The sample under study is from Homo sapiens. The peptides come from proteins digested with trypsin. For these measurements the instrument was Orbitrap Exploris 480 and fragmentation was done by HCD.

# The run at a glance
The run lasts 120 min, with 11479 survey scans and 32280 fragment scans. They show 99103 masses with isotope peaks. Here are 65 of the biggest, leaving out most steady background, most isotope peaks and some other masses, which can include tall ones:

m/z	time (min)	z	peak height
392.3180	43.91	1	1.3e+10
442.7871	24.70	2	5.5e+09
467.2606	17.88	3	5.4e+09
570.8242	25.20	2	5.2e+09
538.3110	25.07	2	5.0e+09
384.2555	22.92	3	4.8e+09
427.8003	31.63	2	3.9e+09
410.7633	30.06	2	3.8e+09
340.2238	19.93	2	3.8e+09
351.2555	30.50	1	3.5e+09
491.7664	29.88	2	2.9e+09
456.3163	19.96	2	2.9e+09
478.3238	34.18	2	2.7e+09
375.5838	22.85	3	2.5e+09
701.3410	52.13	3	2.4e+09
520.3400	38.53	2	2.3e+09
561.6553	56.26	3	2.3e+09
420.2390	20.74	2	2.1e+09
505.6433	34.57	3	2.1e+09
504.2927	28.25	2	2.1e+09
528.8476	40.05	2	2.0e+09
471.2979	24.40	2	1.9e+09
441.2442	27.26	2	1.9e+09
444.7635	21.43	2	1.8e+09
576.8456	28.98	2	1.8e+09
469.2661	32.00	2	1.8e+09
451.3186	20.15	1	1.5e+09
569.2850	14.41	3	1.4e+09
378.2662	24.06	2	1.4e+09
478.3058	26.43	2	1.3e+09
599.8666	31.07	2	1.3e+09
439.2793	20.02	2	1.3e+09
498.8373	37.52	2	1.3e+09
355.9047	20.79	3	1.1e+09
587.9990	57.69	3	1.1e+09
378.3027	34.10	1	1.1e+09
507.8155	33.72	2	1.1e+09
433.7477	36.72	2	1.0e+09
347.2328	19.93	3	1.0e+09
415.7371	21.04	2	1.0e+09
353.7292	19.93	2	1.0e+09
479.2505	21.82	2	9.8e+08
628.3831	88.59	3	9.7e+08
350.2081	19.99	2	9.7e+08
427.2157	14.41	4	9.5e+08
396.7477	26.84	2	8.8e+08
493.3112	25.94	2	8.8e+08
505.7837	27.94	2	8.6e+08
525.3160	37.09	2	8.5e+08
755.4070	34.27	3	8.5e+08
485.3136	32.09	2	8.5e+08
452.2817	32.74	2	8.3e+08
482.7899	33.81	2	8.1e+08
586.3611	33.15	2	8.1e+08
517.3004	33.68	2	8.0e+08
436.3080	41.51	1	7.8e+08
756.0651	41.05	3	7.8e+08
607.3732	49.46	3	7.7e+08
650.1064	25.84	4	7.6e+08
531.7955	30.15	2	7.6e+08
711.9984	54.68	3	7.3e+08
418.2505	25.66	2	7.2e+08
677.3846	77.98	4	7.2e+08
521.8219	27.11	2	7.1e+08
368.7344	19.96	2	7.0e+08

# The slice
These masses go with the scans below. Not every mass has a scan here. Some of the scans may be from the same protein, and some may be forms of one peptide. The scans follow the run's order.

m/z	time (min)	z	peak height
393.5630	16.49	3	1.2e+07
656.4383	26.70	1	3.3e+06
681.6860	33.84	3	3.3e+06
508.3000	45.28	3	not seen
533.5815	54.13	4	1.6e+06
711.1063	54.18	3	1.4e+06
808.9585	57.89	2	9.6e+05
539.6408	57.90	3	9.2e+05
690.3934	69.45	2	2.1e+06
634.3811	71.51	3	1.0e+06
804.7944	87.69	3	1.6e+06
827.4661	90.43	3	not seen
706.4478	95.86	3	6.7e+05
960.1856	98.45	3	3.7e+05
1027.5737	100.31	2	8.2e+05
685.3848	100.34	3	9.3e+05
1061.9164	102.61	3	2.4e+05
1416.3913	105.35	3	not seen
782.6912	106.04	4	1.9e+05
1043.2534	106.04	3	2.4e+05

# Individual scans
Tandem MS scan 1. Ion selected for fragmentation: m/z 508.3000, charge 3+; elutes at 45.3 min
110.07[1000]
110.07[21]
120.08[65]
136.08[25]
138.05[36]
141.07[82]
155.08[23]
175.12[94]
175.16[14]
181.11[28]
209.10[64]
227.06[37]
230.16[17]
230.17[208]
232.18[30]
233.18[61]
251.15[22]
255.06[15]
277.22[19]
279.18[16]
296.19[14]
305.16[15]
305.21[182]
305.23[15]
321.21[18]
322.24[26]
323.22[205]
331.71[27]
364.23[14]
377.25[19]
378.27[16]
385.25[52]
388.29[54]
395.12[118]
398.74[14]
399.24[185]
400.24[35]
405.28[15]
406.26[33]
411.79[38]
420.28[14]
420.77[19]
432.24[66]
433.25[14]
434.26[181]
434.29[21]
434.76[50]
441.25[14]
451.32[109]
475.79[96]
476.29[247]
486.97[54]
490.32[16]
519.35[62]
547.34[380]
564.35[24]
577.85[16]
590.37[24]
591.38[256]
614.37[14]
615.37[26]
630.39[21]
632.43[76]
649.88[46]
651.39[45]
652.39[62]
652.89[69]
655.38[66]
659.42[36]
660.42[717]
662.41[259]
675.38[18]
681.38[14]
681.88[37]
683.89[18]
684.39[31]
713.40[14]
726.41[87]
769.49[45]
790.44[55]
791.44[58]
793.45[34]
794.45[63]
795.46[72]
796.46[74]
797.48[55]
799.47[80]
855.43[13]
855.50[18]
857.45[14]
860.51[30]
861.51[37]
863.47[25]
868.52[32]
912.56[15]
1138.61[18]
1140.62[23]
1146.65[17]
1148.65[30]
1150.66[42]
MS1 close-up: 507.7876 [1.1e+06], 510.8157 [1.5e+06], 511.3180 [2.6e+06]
Putative peptide: (tmtpro)-EILHAM(ox)GK(tmtpro) (confidence 0.99)
Source protein: Amine oxidase [flavin-containing] B (MAOB, P27338)
Labelled peaks: 110.07 imm(H) | 660.42 b3 | 547.34 b2 | 662.41 y4-64 | 591.38 y3-64 | 399.24 b4(2+) | 305.21 tag ion | 434.26 b1 | 451.32 y1 | 726.41 y4 | 799.47 y5-64 | 632.43 a3 | 655.38 y3 | 432.24 y5(2+) | 209.10 int(HA) | 519.35 a2 | 797.48 b4 | 486.97 prec-64(3+) | 434.76 b5(2+) | 769.49 a4 | 400.24 y5-64(2+) | 406.26 a1 | 868.52 b5 | 181.11 int(HA-28) | 863.47 y5 | 251.15 int(LH) | 434.29 y1-17 | 912.56 y6-64

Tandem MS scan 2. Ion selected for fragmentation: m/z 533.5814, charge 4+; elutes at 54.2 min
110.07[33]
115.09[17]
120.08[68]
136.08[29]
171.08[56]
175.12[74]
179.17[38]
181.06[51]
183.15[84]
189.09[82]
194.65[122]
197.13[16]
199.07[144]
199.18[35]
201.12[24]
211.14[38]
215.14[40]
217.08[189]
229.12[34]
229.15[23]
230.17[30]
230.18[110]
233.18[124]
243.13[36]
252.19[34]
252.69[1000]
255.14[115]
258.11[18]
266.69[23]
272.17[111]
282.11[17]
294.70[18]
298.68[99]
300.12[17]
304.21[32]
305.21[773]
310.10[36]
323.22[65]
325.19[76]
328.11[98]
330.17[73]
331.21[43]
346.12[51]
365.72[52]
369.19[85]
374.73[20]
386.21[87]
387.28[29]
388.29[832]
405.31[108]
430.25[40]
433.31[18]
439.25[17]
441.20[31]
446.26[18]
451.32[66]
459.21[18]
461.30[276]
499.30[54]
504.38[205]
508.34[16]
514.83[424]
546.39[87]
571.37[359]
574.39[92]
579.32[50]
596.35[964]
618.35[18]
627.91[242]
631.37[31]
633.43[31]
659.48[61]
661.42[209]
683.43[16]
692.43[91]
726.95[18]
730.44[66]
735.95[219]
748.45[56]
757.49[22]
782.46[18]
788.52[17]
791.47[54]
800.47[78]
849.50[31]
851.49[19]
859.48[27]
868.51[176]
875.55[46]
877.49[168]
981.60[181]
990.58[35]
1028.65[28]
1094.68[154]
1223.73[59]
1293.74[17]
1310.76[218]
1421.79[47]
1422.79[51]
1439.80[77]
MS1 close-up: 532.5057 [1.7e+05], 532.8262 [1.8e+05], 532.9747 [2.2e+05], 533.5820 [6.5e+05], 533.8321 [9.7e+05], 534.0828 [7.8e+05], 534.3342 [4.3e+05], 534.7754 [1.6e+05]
Putative peptide: K(tmtpro)VESELIK(tmtpro)PINPR (confidence 0.98)
Source protein: Vitamin K-dependent protein S (PROS1, P07225)
Labelled peaks: 596.35 y5 | 305.21 tag ion | 514.83 y6(2+) | 571.37 y7(2+) | 627.91 y8(2+) | 735.95 y10(2+) | 661.42 b3 | 504.38 a2 | 877.49 b5 | 255.14 y2-17 | 272.17 y2 | 405.31 a1 | 298.68 y5(2+) | 328.11 int(ESE-18) | 692.43 y9(2+) | 386.21 y3 | 369.19 y3-17 | 800.47 y11(2+) | 325.19 int(PIN) | 175.12 y1 | 330.17 int(SEL) | 730.44 b4-18 | 659.48 int(LIK(tmtpro)) | 748.45 b4 | 791.47 y11-18(2+) | 499.30 y4 | 365.72 b4-18(2+) | 346.12 int(ESE) | 579.32 y5-17 | 331.21 b3(2+) | 430.25 b5-18(2+) | 990.58 b6 | 633.43 a3 | 849.50 a5 | 1028.65 y6 | 859.48 b5-18 | 266.69 b2(2+) | 757.49 int(K(tmtpro)PIN) | 374.73 b4(2+) | 726.95 y10-18(2+) | 459.21 int(ESEL) | 439.25 b5(2+) | 788.52 int(ELIK(tmtpro)) | 683.43 y9-18(2+)

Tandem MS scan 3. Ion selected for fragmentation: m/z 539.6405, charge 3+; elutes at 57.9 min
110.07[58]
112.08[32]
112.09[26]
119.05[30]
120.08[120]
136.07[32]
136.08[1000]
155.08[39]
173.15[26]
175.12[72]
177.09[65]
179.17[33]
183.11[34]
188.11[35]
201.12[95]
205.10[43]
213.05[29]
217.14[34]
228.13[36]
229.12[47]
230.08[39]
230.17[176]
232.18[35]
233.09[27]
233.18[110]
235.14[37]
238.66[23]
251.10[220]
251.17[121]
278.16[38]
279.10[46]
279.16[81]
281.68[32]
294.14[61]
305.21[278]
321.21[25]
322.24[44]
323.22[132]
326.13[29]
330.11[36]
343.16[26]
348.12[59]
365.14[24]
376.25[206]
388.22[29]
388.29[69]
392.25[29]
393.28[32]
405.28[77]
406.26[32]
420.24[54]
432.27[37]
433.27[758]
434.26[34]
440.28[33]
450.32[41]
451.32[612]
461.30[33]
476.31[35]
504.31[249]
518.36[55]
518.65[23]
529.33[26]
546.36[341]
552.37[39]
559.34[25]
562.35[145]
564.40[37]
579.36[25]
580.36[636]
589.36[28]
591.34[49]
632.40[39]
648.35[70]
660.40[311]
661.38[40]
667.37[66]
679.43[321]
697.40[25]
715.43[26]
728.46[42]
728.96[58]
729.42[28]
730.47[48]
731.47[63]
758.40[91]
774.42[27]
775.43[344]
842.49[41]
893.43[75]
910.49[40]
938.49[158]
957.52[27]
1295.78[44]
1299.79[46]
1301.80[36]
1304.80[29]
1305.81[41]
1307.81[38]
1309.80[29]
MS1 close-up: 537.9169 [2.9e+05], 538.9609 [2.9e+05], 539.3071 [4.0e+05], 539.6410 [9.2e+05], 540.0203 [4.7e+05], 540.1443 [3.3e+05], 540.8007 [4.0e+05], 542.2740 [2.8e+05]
Putative peptide: (tmtpro)-QINDYVEK(tmtpro) (confidence 0.99)
Source protein: Alpha-1-antitrypsin (SERPINA1, P01009)
Labelled peaks: 136.08 imm(Y) | 433.27 b1 | 580.36 y2 | 451.32 y1 | 775.43 b4 | 546.36 b2 | 679.43 y3 | 660.40 b3 | 305.21 tag ion | 251.10 int(DY-28) | 938.49 b5 | 562.35 y2-18 | 201.12 int(VE-28) | 758.40 b4-17 | 405.28 a1 | 518.36 a2 | 229.12 int(VE) | 279.10 int(DY) | 842.49 y4 | 910.49 a5 | 230.08 int(ND) | 632.40 a3 | 228.13 int(IN) | 281.68 y2-18(2+) | 957.52 y5 | 343.16 int(IND) | 529.33 b2-17

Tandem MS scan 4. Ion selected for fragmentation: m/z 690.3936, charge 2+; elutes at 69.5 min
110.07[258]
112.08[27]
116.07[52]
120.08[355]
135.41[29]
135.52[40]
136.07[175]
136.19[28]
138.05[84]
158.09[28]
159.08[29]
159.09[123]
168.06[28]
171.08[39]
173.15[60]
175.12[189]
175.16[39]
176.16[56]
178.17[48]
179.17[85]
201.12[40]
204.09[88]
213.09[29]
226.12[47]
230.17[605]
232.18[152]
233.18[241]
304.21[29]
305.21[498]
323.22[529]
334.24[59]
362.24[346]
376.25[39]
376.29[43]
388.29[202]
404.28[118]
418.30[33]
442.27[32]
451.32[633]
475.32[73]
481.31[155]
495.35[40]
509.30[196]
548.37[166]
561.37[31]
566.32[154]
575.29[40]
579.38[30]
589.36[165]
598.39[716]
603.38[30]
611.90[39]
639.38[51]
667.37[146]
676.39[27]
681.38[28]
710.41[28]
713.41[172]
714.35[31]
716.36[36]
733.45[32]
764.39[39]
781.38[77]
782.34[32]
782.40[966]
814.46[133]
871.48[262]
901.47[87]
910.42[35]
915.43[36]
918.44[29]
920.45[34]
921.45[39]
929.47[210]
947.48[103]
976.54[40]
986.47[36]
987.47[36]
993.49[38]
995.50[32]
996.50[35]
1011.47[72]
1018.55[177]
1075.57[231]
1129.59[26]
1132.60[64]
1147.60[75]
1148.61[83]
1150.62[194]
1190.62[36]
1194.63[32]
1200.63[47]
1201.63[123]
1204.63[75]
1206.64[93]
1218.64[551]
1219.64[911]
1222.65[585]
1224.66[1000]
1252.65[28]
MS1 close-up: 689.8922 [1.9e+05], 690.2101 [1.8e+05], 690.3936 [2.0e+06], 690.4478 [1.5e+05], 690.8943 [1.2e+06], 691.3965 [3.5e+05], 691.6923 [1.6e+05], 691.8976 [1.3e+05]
Putative peptide: (tmtpro)-GFGTDFK(tmtpro) (confidence 0.99)
Source protein: Beta-hexosaminidase subunit beta (HEXB, P07686)
Labelled peaks: 782.40 b5 | 598.39 y2 | 451.32 y1 | 305.21 tag ion | 120.08 imm(F) | 362.24 b1 | 871.48 y5 | 929.47 b6 | 509.30 b2 | 1018.55 y6 | 713.41 y3 | 481.31 a2 | 566.32 b3 | 667.37 b4 | 814.46 y4 | 901.47 a6 | 334.24 a1 | 639.38 a4 | 764.39 b5-18 | 681.38 prec-18(2+)

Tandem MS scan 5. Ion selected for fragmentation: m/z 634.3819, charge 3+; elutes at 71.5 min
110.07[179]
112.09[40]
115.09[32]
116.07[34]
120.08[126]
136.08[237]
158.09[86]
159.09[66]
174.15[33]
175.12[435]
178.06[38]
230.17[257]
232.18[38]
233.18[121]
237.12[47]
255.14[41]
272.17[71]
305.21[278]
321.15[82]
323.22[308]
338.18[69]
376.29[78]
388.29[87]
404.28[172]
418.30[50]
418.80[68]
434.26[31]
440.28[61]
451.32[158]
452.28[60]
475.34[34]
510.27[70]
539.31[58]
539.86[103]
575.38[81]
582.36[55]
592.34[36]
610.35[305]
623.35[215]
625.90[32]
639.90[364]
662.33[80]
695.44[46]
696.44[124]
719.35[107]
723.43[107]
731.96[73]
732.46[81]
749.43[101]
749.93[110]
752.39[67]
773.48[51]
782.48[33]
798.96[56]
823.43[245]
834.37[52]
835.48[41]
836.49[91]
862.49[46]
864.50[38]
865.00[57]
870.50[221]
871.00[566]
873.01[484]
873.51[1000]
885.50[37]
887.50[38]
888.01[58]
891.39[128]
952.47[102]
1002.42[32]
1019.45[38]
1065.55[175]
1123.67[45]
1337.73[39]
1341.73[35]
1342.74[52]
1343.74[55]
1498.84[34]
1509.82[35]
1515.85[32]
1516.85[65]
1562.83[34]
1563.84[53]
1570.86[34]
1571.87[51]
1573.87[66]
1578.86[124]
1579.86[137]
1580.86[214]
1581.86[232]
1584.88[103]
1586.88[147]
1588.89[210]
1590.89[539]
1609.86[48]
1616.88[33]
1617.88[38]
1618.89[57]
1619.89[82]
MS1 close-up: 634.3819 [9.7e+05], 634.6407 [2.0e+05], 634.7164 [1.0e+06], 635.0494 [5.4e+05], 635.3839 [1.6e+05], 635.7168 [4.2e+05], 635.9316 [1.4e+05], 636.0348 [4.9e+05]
Putative peptide: (tmtpro)-VK(tmtpro)LEAEIATYR (confidence 0.99)
Source protein: Keratin, type I cytoskeletal 18 (KRT18, P05783) (or a close relative)
Labelled peaks: 175.12 y1 | 639.90 b6(2+) | 305.21 tag ion | 823.43 y7 | 136.08 imm(Y) | 623.35 y5 | 1065.55 y9 | 404.28 b1 | 696.44 b7(2+) | 749.93 y10(2+) M+1 | 539.86 b4(2+) | 952.47 y8 | 749.43 y10(2+) | 158.09 y1-17 | 321.15 y2-17 | 575.38 b5(2+) | 732.46 b8(2+) M+1 | 376.29 a1 | 731.96 b8(2+) | 510.27 y4 | 338.18 y2 | 418.80 b2(2+) | 752.39 y6 | 773.48 b9-18(2+) | 112.09 imm(R-17) | 475.34 b3(2+) | 782.48 b9(2+)

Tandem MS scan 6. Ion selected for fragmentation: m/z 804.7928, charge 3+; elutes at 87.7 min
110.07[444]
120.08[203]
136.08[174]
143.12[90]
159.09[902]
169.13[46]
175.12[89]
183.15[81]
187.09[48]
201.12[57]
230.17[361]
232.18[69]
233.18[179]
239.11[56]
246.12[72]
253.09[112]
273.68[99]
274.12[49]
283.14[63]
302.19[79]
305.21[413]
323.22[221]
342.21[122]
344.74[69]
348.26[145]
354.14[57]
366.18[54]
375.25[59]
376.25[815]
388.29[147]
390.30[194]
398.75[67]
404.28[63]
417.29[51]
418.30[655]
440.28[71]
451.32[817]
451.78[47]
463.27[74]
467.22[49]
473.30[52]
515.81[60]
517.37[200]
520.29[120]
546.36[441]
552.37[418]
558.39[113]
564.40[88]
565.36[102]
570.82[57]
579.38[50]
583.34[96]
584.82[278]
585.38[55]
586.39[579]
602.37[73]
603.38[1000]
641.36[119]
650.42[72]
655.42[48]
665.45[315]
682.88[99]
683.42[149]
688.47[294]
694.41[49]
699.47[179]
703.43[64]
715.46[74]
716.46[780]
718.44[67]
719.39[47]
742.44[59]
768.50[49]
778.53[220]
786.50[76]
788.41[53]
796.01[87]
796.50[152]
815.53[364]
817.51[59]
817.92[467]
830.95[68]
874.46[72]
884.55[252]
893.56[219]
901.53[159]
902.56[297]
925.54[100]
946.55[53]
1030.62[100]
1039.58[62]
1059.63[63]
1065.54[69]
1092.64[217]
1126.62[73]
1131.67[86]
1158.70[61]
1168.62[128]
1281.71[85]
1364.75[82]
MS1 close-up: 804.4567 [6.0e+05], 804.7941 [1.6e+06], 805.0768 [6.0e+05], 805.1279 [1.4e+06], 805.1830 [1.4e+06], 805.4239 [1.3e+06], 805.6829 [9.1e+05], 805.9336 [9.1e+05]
Putative peptide: (tmtpro)-LQHLENELTHDIITK(tmtpro) (confidence 0.99)
Source protein: Alpha-1-antitrypsin (SERPINA1, P01009)
Labelled peaks: 451.32 y1 | 418.30 b1 | 817.92 b11(2+) | 110.07 imm(H) | 546.36 b2 | 552.37 y2 | 305.21 tag ion | 665.45 y3 | 584.82 b7(2+) | 778.53 y4 | 893.56 y5 | 390.30 a1 | 796.50 b4 | 683.42 b3 | 1168.62 b7 | 342.21 b3(2+) | 520.29 b6(2+) | 641.36 b8(2+) | 925.54 b5 | 1030.62 y6 | 682.88 b9-18(2+) | 1131.67 y7 | 1281.71 b8 | 1364.75 b9-18 | 463.27 b5(2+) | 874.46 b12(2+) | 398.75 b4(2+) | 1039.58 b6 | 515.81 y6(2+) | 354.14 int(THD) | 366.18 int(HDI) | 768.50 a4 | 467.22 int(LTHD) | 655.42 a3

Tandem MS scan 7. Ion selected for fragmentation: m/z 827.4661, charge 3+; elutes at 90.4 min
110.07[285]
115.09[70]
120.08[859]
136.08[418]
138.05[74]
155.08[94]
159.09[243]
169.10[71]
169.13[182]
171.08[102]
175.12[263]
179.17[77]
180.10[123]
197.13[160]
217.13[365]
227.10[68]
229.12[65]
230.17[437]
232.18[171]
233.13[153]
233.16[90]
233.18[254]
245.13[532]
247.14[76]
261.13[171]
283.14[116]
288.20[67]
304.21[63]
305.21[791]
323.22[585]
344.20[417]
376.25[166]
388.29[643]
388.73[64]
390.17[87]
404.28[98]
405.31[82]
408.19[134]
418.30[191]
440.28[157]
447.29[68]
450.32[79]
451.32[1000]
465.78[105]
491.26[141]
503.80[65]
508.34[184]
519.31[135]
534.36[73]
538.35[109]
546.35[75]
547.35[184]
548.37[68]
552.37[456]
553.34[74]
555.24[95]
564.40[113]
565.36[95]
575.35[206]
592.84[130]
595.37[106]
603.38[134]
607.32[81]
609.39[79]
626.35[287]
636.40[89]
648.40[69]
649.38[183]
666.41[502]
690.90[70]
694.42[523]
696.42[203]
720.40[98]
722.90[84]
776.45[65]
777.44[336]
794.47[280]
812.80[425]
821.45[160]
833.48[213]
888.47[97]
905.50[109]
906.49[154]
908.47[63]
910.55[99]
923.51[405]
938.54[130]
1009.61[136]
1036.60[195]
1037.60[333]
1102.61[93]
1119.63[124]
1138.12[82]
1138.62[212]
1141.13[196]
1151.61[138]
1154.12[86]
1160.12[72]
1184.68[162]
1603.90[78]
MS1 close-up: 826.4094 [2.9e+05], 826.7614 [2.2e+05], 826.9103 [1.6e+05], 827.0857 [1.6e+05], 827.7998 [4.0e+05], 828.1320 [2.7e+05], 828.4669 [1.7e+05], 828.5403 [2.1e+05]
Putative peptide: FNK(tmtpro)PFVFLM(ox)IEQNTK(tmtpro) (confidence 0.99)
Source protein: Alpha-1-antitrypsin (SERPINA1, P01009)
Labelled peaks: 451.32 y1 | 120.08 imm(F) | 305.21 tag ion | 694.42 b3 | 666.41 y3 | 552.37 y2 | 344.20 int(PFV) | 923.51 y5 | 777.44 y4-17 | 1037.60 b6 | 794.47 y4 | 1036.60 y6 | 649.38 b8(2+) | 1184.68 b7 | 906.49 y5-17 | 491.26 int(PFVF) | 1009.61 a6 | 519.31 b6(2+) | 408.19 int(FLM(ox)) | 592.84 b7(2+) | 938.54 b5 | 1119.63 y7-64 | 905.50 y5-18 | 910.55 a5 | 390.17 int(M(ox)IE) | 722.90 b9(2+) | 534.36 y2-18 | 648.40 y3-18 | 776.45 y4-18 | 388.73 y4-18(2+)

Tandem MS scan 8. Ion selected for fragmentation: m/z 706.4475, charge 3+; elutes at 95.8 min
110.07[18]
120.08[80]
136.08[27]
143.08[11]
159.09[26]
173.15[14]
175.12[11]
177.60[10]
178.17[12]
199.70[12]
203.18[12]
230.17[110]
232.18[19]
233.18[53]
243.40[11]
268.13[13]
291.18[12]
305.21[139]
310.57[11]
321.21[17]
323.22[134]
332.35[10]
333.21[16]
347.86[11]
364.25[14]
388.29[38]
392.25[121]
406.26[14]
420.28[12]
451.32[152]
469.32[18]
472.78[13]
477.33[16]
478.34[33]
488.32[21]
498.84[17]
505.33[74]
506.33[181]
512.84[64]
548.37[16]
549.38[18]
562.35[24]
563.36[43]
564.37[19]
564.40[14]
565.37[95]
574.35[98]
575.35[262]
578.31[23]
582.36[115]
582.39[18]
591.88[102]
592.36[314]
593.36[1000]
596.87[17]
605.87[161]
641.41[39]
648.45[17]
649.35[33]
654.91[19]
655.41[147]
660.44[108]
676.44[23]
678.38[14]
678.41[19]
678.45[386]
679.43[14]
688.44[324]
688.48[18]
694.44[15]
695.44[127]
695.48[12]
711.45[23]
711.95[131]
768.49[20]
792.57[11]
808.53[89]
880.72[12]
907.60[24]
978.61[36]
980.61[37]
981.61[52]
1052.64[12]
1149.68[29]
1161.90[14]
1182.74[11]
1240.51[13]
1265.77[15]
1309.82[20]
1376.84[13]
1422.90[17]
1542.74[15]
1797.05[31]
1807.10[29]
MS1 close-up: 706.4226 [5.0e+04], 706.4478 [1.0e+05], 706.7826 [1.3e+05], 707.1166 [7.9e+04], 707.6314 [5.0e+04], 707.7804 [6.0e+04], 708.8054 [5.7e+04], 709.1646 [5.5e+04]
Putative peptide: (tmtpro)-K(tmtpro)LSSWVLLMK(tmtpro) (confidence 0.99)
Source protein: Alpha-1-antitrypsin (SERPINA1, P01009)
Labelled peaks: 605.87 b5(2+) | 451.32 y1 | 655.41 b6(2+) | 305.21 tag ion | 711.95 b7(2+) | 695.44 y3 | 582.36 y2 | 808.53 y4 | 512.84 b4(2+) | 159.09 imm(W) | 907.60 y5 | 768.49 b8(2+) | 1309.82 b6 | 469.32 b3(2+) | 596.87 b5-18(2+) | 1422.90 b7

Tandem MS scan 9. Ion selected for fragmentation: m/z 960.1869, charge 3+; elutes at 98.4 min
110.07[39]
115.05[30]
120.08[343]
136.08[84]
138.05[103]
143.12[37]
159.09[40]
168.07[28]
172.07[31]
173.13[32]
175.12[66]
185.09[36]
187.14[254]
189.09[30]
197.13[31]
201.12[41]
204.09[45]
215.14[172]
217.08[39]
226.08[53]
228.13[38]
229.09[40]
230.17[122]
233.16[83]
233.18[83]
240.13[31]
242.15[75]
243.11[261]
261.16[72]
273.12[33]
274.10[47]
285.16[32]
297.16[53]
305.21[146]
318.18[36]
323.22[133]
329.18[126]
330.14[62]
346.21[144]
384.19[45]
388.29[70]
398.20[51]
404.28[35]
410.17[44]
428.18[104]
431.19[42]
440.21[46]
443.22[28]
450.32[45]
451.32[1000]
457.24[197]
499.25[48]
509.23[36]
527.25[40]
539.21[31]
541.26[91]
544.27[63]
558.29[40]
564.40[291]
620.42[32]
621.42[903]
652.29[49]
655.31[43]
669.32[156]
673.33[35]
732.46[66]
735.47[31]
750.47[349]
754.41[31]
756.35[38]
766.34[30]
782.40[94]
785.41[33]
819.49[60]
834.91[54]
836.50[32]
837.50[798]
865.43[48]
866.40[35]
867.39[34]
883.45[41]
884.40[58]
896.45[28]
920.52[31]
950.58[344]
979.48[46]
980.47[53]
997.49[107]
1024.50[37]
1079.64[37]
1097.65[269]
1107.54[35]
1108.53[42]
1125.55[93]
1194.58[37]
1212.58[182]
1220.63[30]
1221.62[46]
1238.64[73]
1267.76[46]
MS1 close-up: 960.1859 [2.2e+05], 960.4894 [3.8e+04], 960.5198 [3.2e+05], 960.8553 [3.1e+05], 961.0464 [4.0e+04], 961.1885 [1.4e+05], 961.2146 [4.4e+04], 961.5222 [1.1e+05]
Putative peptide: TLNQPDSQLQLTTGNGLFLSEGLK(tmtpro) (confidence 0.99)
Source protein: Alpha-1-antitrypsin (SERPINA1, P01009)
Labelled peaks: 451.32 y1 | 621.42 y3 | 837.50 y5 | 750.47 y4 | 950.58 y6 | 120.08 imm(F) | 564.40 y2 | 1097.65 y7 | 243.11 int(NQ) | 187.14 a2 | 457.24 b4 | 215.14 b2 | 669.32 b6 | 305.21 tag ion | 329.18 b3 | 997.49 b9 | 428.18 int(QPDS) | 1125.55 b10 | 541.26 int(PDSQL) | 233.16 int(LF-28) | 242.15 int(QL) | 1238.64 b11 | 261.16 int(LF) | 732.46 y4-18 | 330.14 int(TGNG) | 819.49 y5-18 | 884.40 b8 | 980.47 b9-17 | 652.29 b6-17 | 274.10 int(SEG) | 1267.76 y9 | 1221.62 b11-17 | 979.48 b9-18 | 440.21 b4-17 | 1108.53 b10-17 | 201.12 int(LS) | 229.09 int(GNG) | 217.08 int(SE) | 228.13 int(LN) | 756.35 b7 | 1079.64 y7-18 | 318.18 int(GLF) | 866.40 b8-18 | 1107.54 b10-18 | 867.39 b8-17 | 273.12 int(TGN) | 173.13 int(LS-28) | 285.16 int(NGL) | 197.13 b2-18 | 172.07 int(GN) | 189.09 int(SE-28) | 1220.63 b11-18

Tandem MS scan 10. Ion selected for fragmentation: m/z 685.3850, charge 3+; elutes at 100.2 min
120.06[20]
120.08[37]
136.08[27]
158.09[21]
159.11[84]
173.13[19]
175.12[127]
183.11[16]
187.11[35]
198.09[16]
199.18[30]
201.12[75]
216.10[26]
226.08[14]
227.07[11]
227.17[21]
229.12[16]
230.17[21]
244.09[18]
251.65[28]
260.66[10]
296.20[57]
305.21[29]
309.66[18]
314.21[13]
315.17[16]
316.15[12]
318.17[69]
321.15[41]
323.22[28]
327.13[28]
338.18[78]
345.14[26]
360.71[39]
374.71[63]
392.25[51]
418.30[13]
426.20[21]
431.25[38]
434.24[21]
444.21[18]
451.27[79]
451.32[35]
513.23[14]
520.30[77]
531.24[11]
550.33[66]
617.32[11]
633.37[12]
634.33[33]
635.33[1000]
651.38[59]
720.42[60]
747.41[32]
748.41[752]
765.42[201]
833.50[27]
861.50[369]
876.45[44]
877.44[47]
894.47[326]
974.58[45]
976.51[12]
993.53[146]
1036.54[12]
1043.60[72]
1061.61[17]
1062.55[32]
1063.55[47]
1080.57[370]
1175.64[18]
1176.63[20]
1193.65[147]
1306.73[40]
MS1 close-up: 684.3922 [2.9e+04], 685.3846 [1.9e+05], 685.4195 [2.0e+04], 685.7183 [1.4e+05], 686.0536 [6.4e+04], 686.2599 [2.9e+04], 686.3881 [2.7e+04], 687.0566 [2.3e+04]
Putative peptide: (tmtpro)-SQDILLSVENTVIYR (confidence 0.99)
Source protein: Vitamin K-dependent protein S (PROS1, P07225)
Labelled peaks: 635.33 b3 | 748.41 b4 | 1080.57 y9 | 861.50 b5 | 894.47 y7 | 765.42 y6 | 1193.65 y10 | 993.53 y8 | 175.12 y1 | 159.11 int(SV-28) | 451.27 y3 | 338.18 y2 | 520.30 b2 | 201.12 int(LS) | 1043.60 b7-18 | 550.33 y4 | 720.42 a4 | 651.38 y5 | 296.20 int(LLS-18) | 392.25 b1 | 1063.55 y9-17 | 877.44 y7-17 | 974.58 b6 | 876.45 y7-18 | 321.15 y2-17 | 1306.73 y11 | 187.11 int(SV) | 747.41 y6-18 | 1062.55 y9-18 | 199.18 int(IL-28) | 305.21 tag ion | 327.13 int(ENT-18) | 833.50 a5 | 136.08 imm(Y) | 216.10 int(NT) | 345.14 int(ENT) | 434.24 y3-17 | 158.09 y1-17 | 227.17 int(IL) | 1176.63 y10-17 | 173.13 int(LS-28) | 444.21 int(VENT) | 1175.64 y10-18 | 244.09 int(QD) | 1061.61 b7 | 183.11 int(LS-18) | 315.17 int(NTV) | 229.12 int(DI) | 198.09 int(NT-18) | 314.21 int(LLS) | 976.51 y8-17 | 316.15 int(SVE) | 633.37 y5-18 | 617.32 b3-18

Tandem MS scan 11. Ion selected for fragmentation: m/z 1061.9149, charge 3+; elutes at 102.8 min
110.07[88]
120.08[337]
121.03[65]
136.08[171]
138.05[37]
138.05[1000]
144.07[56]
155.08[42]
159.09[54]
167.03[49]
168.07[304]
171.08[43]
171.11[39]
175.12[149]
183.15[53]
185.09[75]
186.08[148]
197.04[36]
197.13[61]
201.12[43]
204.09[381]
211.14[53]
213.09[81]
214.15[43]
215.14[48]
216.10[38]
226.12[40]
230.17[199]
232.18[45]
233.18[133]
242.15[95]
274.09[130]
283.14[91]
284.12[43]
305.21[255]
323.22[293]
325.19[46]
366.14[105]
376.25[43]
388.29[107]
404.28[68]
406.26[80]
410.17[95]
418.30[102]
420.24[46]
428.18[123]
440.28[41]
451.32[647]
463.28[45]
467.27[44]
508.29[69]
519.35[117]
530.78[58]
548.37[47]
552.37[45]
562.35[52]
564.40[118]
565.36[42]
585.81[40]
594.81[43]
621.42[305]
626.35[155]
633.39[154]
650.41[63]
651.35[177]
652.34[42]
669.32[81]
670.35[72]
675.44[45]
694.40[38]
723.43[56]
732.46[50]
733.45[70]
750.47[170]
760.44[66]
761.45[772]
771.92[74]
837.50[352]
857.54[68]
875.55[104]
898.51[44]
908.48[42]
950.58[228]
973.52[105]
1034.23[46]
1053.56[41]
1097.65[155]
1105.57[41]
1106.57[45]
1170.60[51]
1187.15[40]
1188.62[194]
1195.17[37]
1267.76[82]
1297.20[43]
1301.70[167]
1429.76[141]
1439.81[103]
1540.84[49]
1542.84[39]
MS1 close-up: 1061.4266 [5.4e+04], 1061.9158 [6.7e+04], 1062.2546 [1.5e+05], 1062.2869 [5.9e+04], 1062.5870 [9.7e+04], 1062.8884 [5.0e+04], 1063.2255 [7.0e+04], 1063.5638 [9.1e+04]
Relative to scan 9, this peptide measures about 305.18 Da heavier. Recurring here: scan 9's y1, y2, y3, y4, y5, y6, y7 and y9.
Putative peptide: (tmtpro)-TLNQPDSQLQLTTGN(deam)GLFLSEGLK(tmtpro) (confidence 0.95)
Source protein: Alpha-1-antitrypsin (SERPINA1, P01009)
Labelled peaks: 761.45 b4 | 451.32 y1 | 837.50 y5 | 120.08 imm(F) | 621.42 y3 | 305.21 tag ion | 950.58 y6 | 1188.62 b8 | 750.47 y4 | 1301.70 b9 | 1097.65 y7 | 633.39 b3 | 1429.76 b10 | 428.18 int(QPDS) | 564.40 y2 | 519.35 b2 | 973.52 b6 | 1439.81 y11 | 1267.76 y9 | 669.32 int(PDSQLQ) | 406.26 b1 | 733.45 a4 | 1170.60 b8-18 | 732.46 y4-18 | 1540.84 y12 | 1542.84 b11

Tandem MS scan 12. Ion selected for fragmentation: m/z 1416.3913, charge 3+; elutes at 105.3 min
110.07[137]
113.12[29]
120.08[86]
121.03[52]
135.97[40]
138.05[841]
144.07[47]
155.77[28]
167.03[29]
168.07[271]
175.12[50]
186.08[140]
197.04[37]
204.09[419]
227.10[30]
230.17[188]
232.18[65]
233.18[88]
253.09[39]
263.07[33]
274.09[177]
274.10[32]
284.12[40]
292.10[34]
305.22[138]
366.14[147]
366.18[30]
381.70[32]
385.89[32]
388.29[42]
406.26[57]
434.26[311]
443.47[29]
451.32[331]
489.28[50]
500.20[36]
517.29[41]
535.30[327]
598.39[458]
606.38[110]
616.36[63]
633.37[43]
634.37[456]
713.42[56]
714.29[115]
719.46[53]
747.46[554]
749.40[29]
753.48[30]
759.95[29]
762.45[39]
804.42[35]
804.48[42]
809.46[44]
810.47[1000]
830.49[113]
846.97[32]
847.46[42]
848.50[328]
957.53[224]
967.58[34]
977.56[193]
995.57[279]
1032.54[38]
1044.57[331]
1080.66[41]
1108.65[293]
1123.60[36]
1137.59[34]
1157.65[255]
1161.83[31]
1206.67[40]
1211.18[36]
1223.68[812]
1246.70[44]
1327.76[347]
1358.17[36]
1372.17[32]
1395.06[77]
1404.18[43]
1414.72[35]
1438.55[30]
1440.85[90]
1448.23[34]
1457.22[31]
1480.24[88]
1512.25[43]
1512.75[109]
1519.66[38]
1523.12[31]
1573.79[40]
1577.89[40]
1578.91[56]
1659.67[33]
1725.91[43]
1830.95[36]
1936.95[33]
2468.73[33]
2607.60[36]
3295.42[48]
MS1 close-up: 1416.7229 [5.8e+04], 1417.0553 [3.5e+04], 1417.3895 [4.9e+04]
Putative peptide: (tmtpro)-ETVLTFIDPEGSEVDM(ox)VEEIDHIGIISFPDFK(tmtpro) isolated at M+1 (confidence 0.85); (tmtpro)-ETVLTFIDP(ox)EGSEVDMVEEIDHIGIISFPDFK(tmtpro) isolated at M+1 (confidence 0.10)
The doubt is over which residue is modified.
Source protein: Complement C5 (C5, P01031)
Labelled peaks for the leading candidate: 810.47 y4 | 1223.68 b8 | 747.46 b4 | 598.39 y2 | 634.37 b3 | 1327.76 y9 | 451.32 y1 | 1044.57 y6 | 848.50 b5 | 535.30 b2 | 434.26 b1 | 1108.65 b7 | 995.57 b6 | 1157.65 y7 | 957.53 y5 | 977.56 b6-18 | 305.22 tag ion | 110.07 imm(H) | 830.49 b5-18 | 606.38 a3 | 1512.75 y24(2+) M+1 | 1440.85 y10 | 1480.24 y24-64(2+) | 120.08 imm(F) | 616.36 b3-18 | 406.26 a1 | 713.42 y3 | 719.46 a4 | 1512.25 y24(2+) | 847.46 y12(2+) M+1 | 517.29 b2-18 | 1080.66 a7 | 284.12 int(PEG) | 1577.89 y11 | 253.09 int(DH) | 500.20 int(PEGSE) | 967.58 a6 | 263.07 int(DM(ox)) | 274.10 int(EGS) | 846.97 y12(2+) | 227.10 int(PE) | 366.18 int(IDH)

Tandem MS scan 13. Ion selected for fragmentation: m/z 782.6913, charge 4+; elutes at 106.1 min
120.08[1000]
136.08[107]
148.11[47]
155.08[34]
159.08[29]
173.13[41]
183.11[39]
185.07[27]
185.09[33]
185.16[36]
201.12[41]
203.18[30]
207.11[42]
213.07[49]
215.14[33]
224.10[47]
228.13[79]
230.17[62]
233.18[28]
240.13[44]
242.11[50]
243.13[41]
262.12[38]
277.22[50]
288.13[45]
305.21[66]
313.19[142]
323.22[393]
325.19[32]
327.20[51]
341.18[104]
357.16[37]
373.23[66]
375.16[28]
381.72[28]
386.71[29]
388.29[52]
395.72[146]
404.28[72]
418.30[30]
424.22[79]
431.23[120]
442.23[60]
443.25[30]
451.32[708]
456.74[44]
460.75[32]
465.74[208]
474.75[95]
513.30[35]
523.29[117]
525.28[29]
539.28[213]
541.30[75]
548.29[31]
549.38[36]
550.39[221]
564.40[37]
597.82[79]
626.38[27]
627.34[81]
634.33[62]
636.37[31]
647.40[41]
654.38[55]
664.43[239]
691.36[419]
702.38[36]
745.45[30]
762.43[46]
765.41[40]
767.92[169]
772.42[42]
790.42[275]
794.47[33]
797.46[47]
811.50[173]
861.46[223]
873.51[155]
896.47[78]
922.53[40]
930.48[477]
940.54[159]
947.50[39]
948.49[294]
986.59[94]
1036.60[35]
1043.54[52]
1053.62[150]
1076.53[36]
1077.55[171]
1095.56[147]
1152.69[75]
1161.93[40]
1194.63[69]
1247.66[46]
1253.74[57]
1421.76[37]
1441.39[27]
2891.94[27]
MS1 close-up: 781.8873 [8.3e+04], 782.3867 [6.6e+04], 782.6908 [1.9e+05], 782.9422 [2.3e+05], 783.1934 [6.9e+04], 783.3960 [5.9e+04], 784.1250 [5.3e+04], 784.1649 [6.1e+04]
Putative peptide: (tmtpro)-VDDGVASFVLNLPSGVTVLEFNVK(tmtpro) (confidence 0.99)
Source protein: Complement C5 (C5, P01031)
Labelled peaks: 120.08 imm(F) | 451.32 y1 | 930.48 b7-18 | 691.36 b4 | 948.49 b7 | 790.42 b5 | 664.43 y3 | 861.46 b6 | 550.39 y2 | 811.50 y4 | 1077.55 b8-18 | 940.54 y5 | 1053.62 y6 | 1095.56 b8 | 341.18 int(PSGV) | 228.13 int(LN) | 1152.69 y7 | 541.30 int(PSGVTV) | 404.28 b1 | 1194.63 b9 | 305.21 tag ion | 634.33 b3 | 442.23 int(PSGVT) | 1253.74 y8 | 327.20 int(VLN) | 242.11 int(PSG) | 797.46 y12(2+) | 224.10 int(PSG-18) | 762.43 a5 | 772.42 b5-18 | 647.40 y3-17 | 243.13 int(LE) | 173.13 int(VT-28) | 201.12 int(VT) | 922.53 y5-18 | 183.11 int(VT-18) | 262.12 int(FN) | 1421.76 b11 | 1036.60 y6-17 | 794.47 y4-17 | 215.14 int(LE-28) | 185.09 int(PS) | 325.19 int(NLP) | 443.25 int(TVLE) | 159.08 int(AS)

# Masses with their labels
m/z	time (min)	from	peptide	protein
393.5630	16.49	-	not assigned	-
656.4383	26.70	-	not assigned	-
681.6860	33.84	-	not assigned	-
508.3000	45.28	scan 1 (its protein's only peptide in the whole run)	(tmtpro)-EILHAM(ox)GK(tmtpro)	MAOB (rests on one peptide)
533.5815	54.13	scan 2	K(tmtpro)VESELIK(tmtpro)PINPR	PROS1
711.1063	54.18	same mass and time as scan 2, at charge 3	K(tmtpro)VESELIK(tmtpro)PINPR	PROS1
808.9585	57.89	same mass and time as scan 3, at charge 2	(tmtpro)-QINDYVEK(tmtpro)	SERPINA1
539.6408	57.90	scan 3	(tmtpro)-QINDYVEK(tmtpro)	SERPINA1
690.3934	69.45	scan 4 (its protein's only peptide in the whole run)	(tmtpro)-GFGTDFK(tmtpro)	HEXB (rests on one peptide)
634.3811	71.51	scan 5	(tmtpro)-VK(tmtpro)LEAEIATYR	KRT18 (or a close relative)
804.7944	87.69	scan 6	(tmtpro)-LQHLENELTHDIITK(tmtpro)	SERPINA1
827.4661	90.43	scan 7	FNK(tmtpro)PFVFLM(ox)IEQNTK(tmtpro)	SERPINA1
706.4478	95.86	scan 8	(tmtpro)-K(tmtpro)LSSWVLLMK(tmtpro)	SERPINA1
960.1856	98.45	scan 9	TLNQPDSQLQLTTGNGLFLSEGLK(tmtpro)	SERPINA1
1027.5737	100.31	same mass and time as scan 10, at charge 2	(tmtpro)-SQDILLSVENTVIYR	PROS1
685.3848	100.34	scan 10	(tmtpro)-SQDILLSVENTVIYR	PROS1
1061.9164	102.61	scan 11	(tmtpro)-TLNQPDSQLQLTTGN(deam)GLFLSEGLK(tmtpro)	SERPINA1
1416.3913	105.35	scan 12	(tmtpro)-ETVLTFIDPEGSEVDM(ox)VEEIDHIGIISFPDFK(tmtpro) isolated at M+1 (site uncertain)	C5
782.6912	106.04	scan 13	(tmtpro)-VDDGVASFVLNLPSGVTVLEFNVK(tmtpro)	C5
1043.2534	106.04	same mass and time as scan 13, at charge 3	(tmtpro)-VDDGVASFVLNLPSGVTVLEFNVK(tmtpro)	C5

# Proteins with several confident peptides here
- Scans 2 and 10: 2 peptides of Vitamin K-dependent protein S (PROS1, P07225). These scans cover residues 433-445 and 547-561 of its 676 residues.
- Scans 3, 6, 7, 8, 9 and 11: 5 peptides of Alpha-1-antitrypsin (SERPINA1, P01009). These scans cover residues 126-149, 180-187, 258-267, 284-298 and 390-404 of its 418 residues.
- Scans 12 and 13: 2 peptides of Complement C5 (C5, P01031). These scans cover residues 158-189 and 413-436 of its 1676 residues.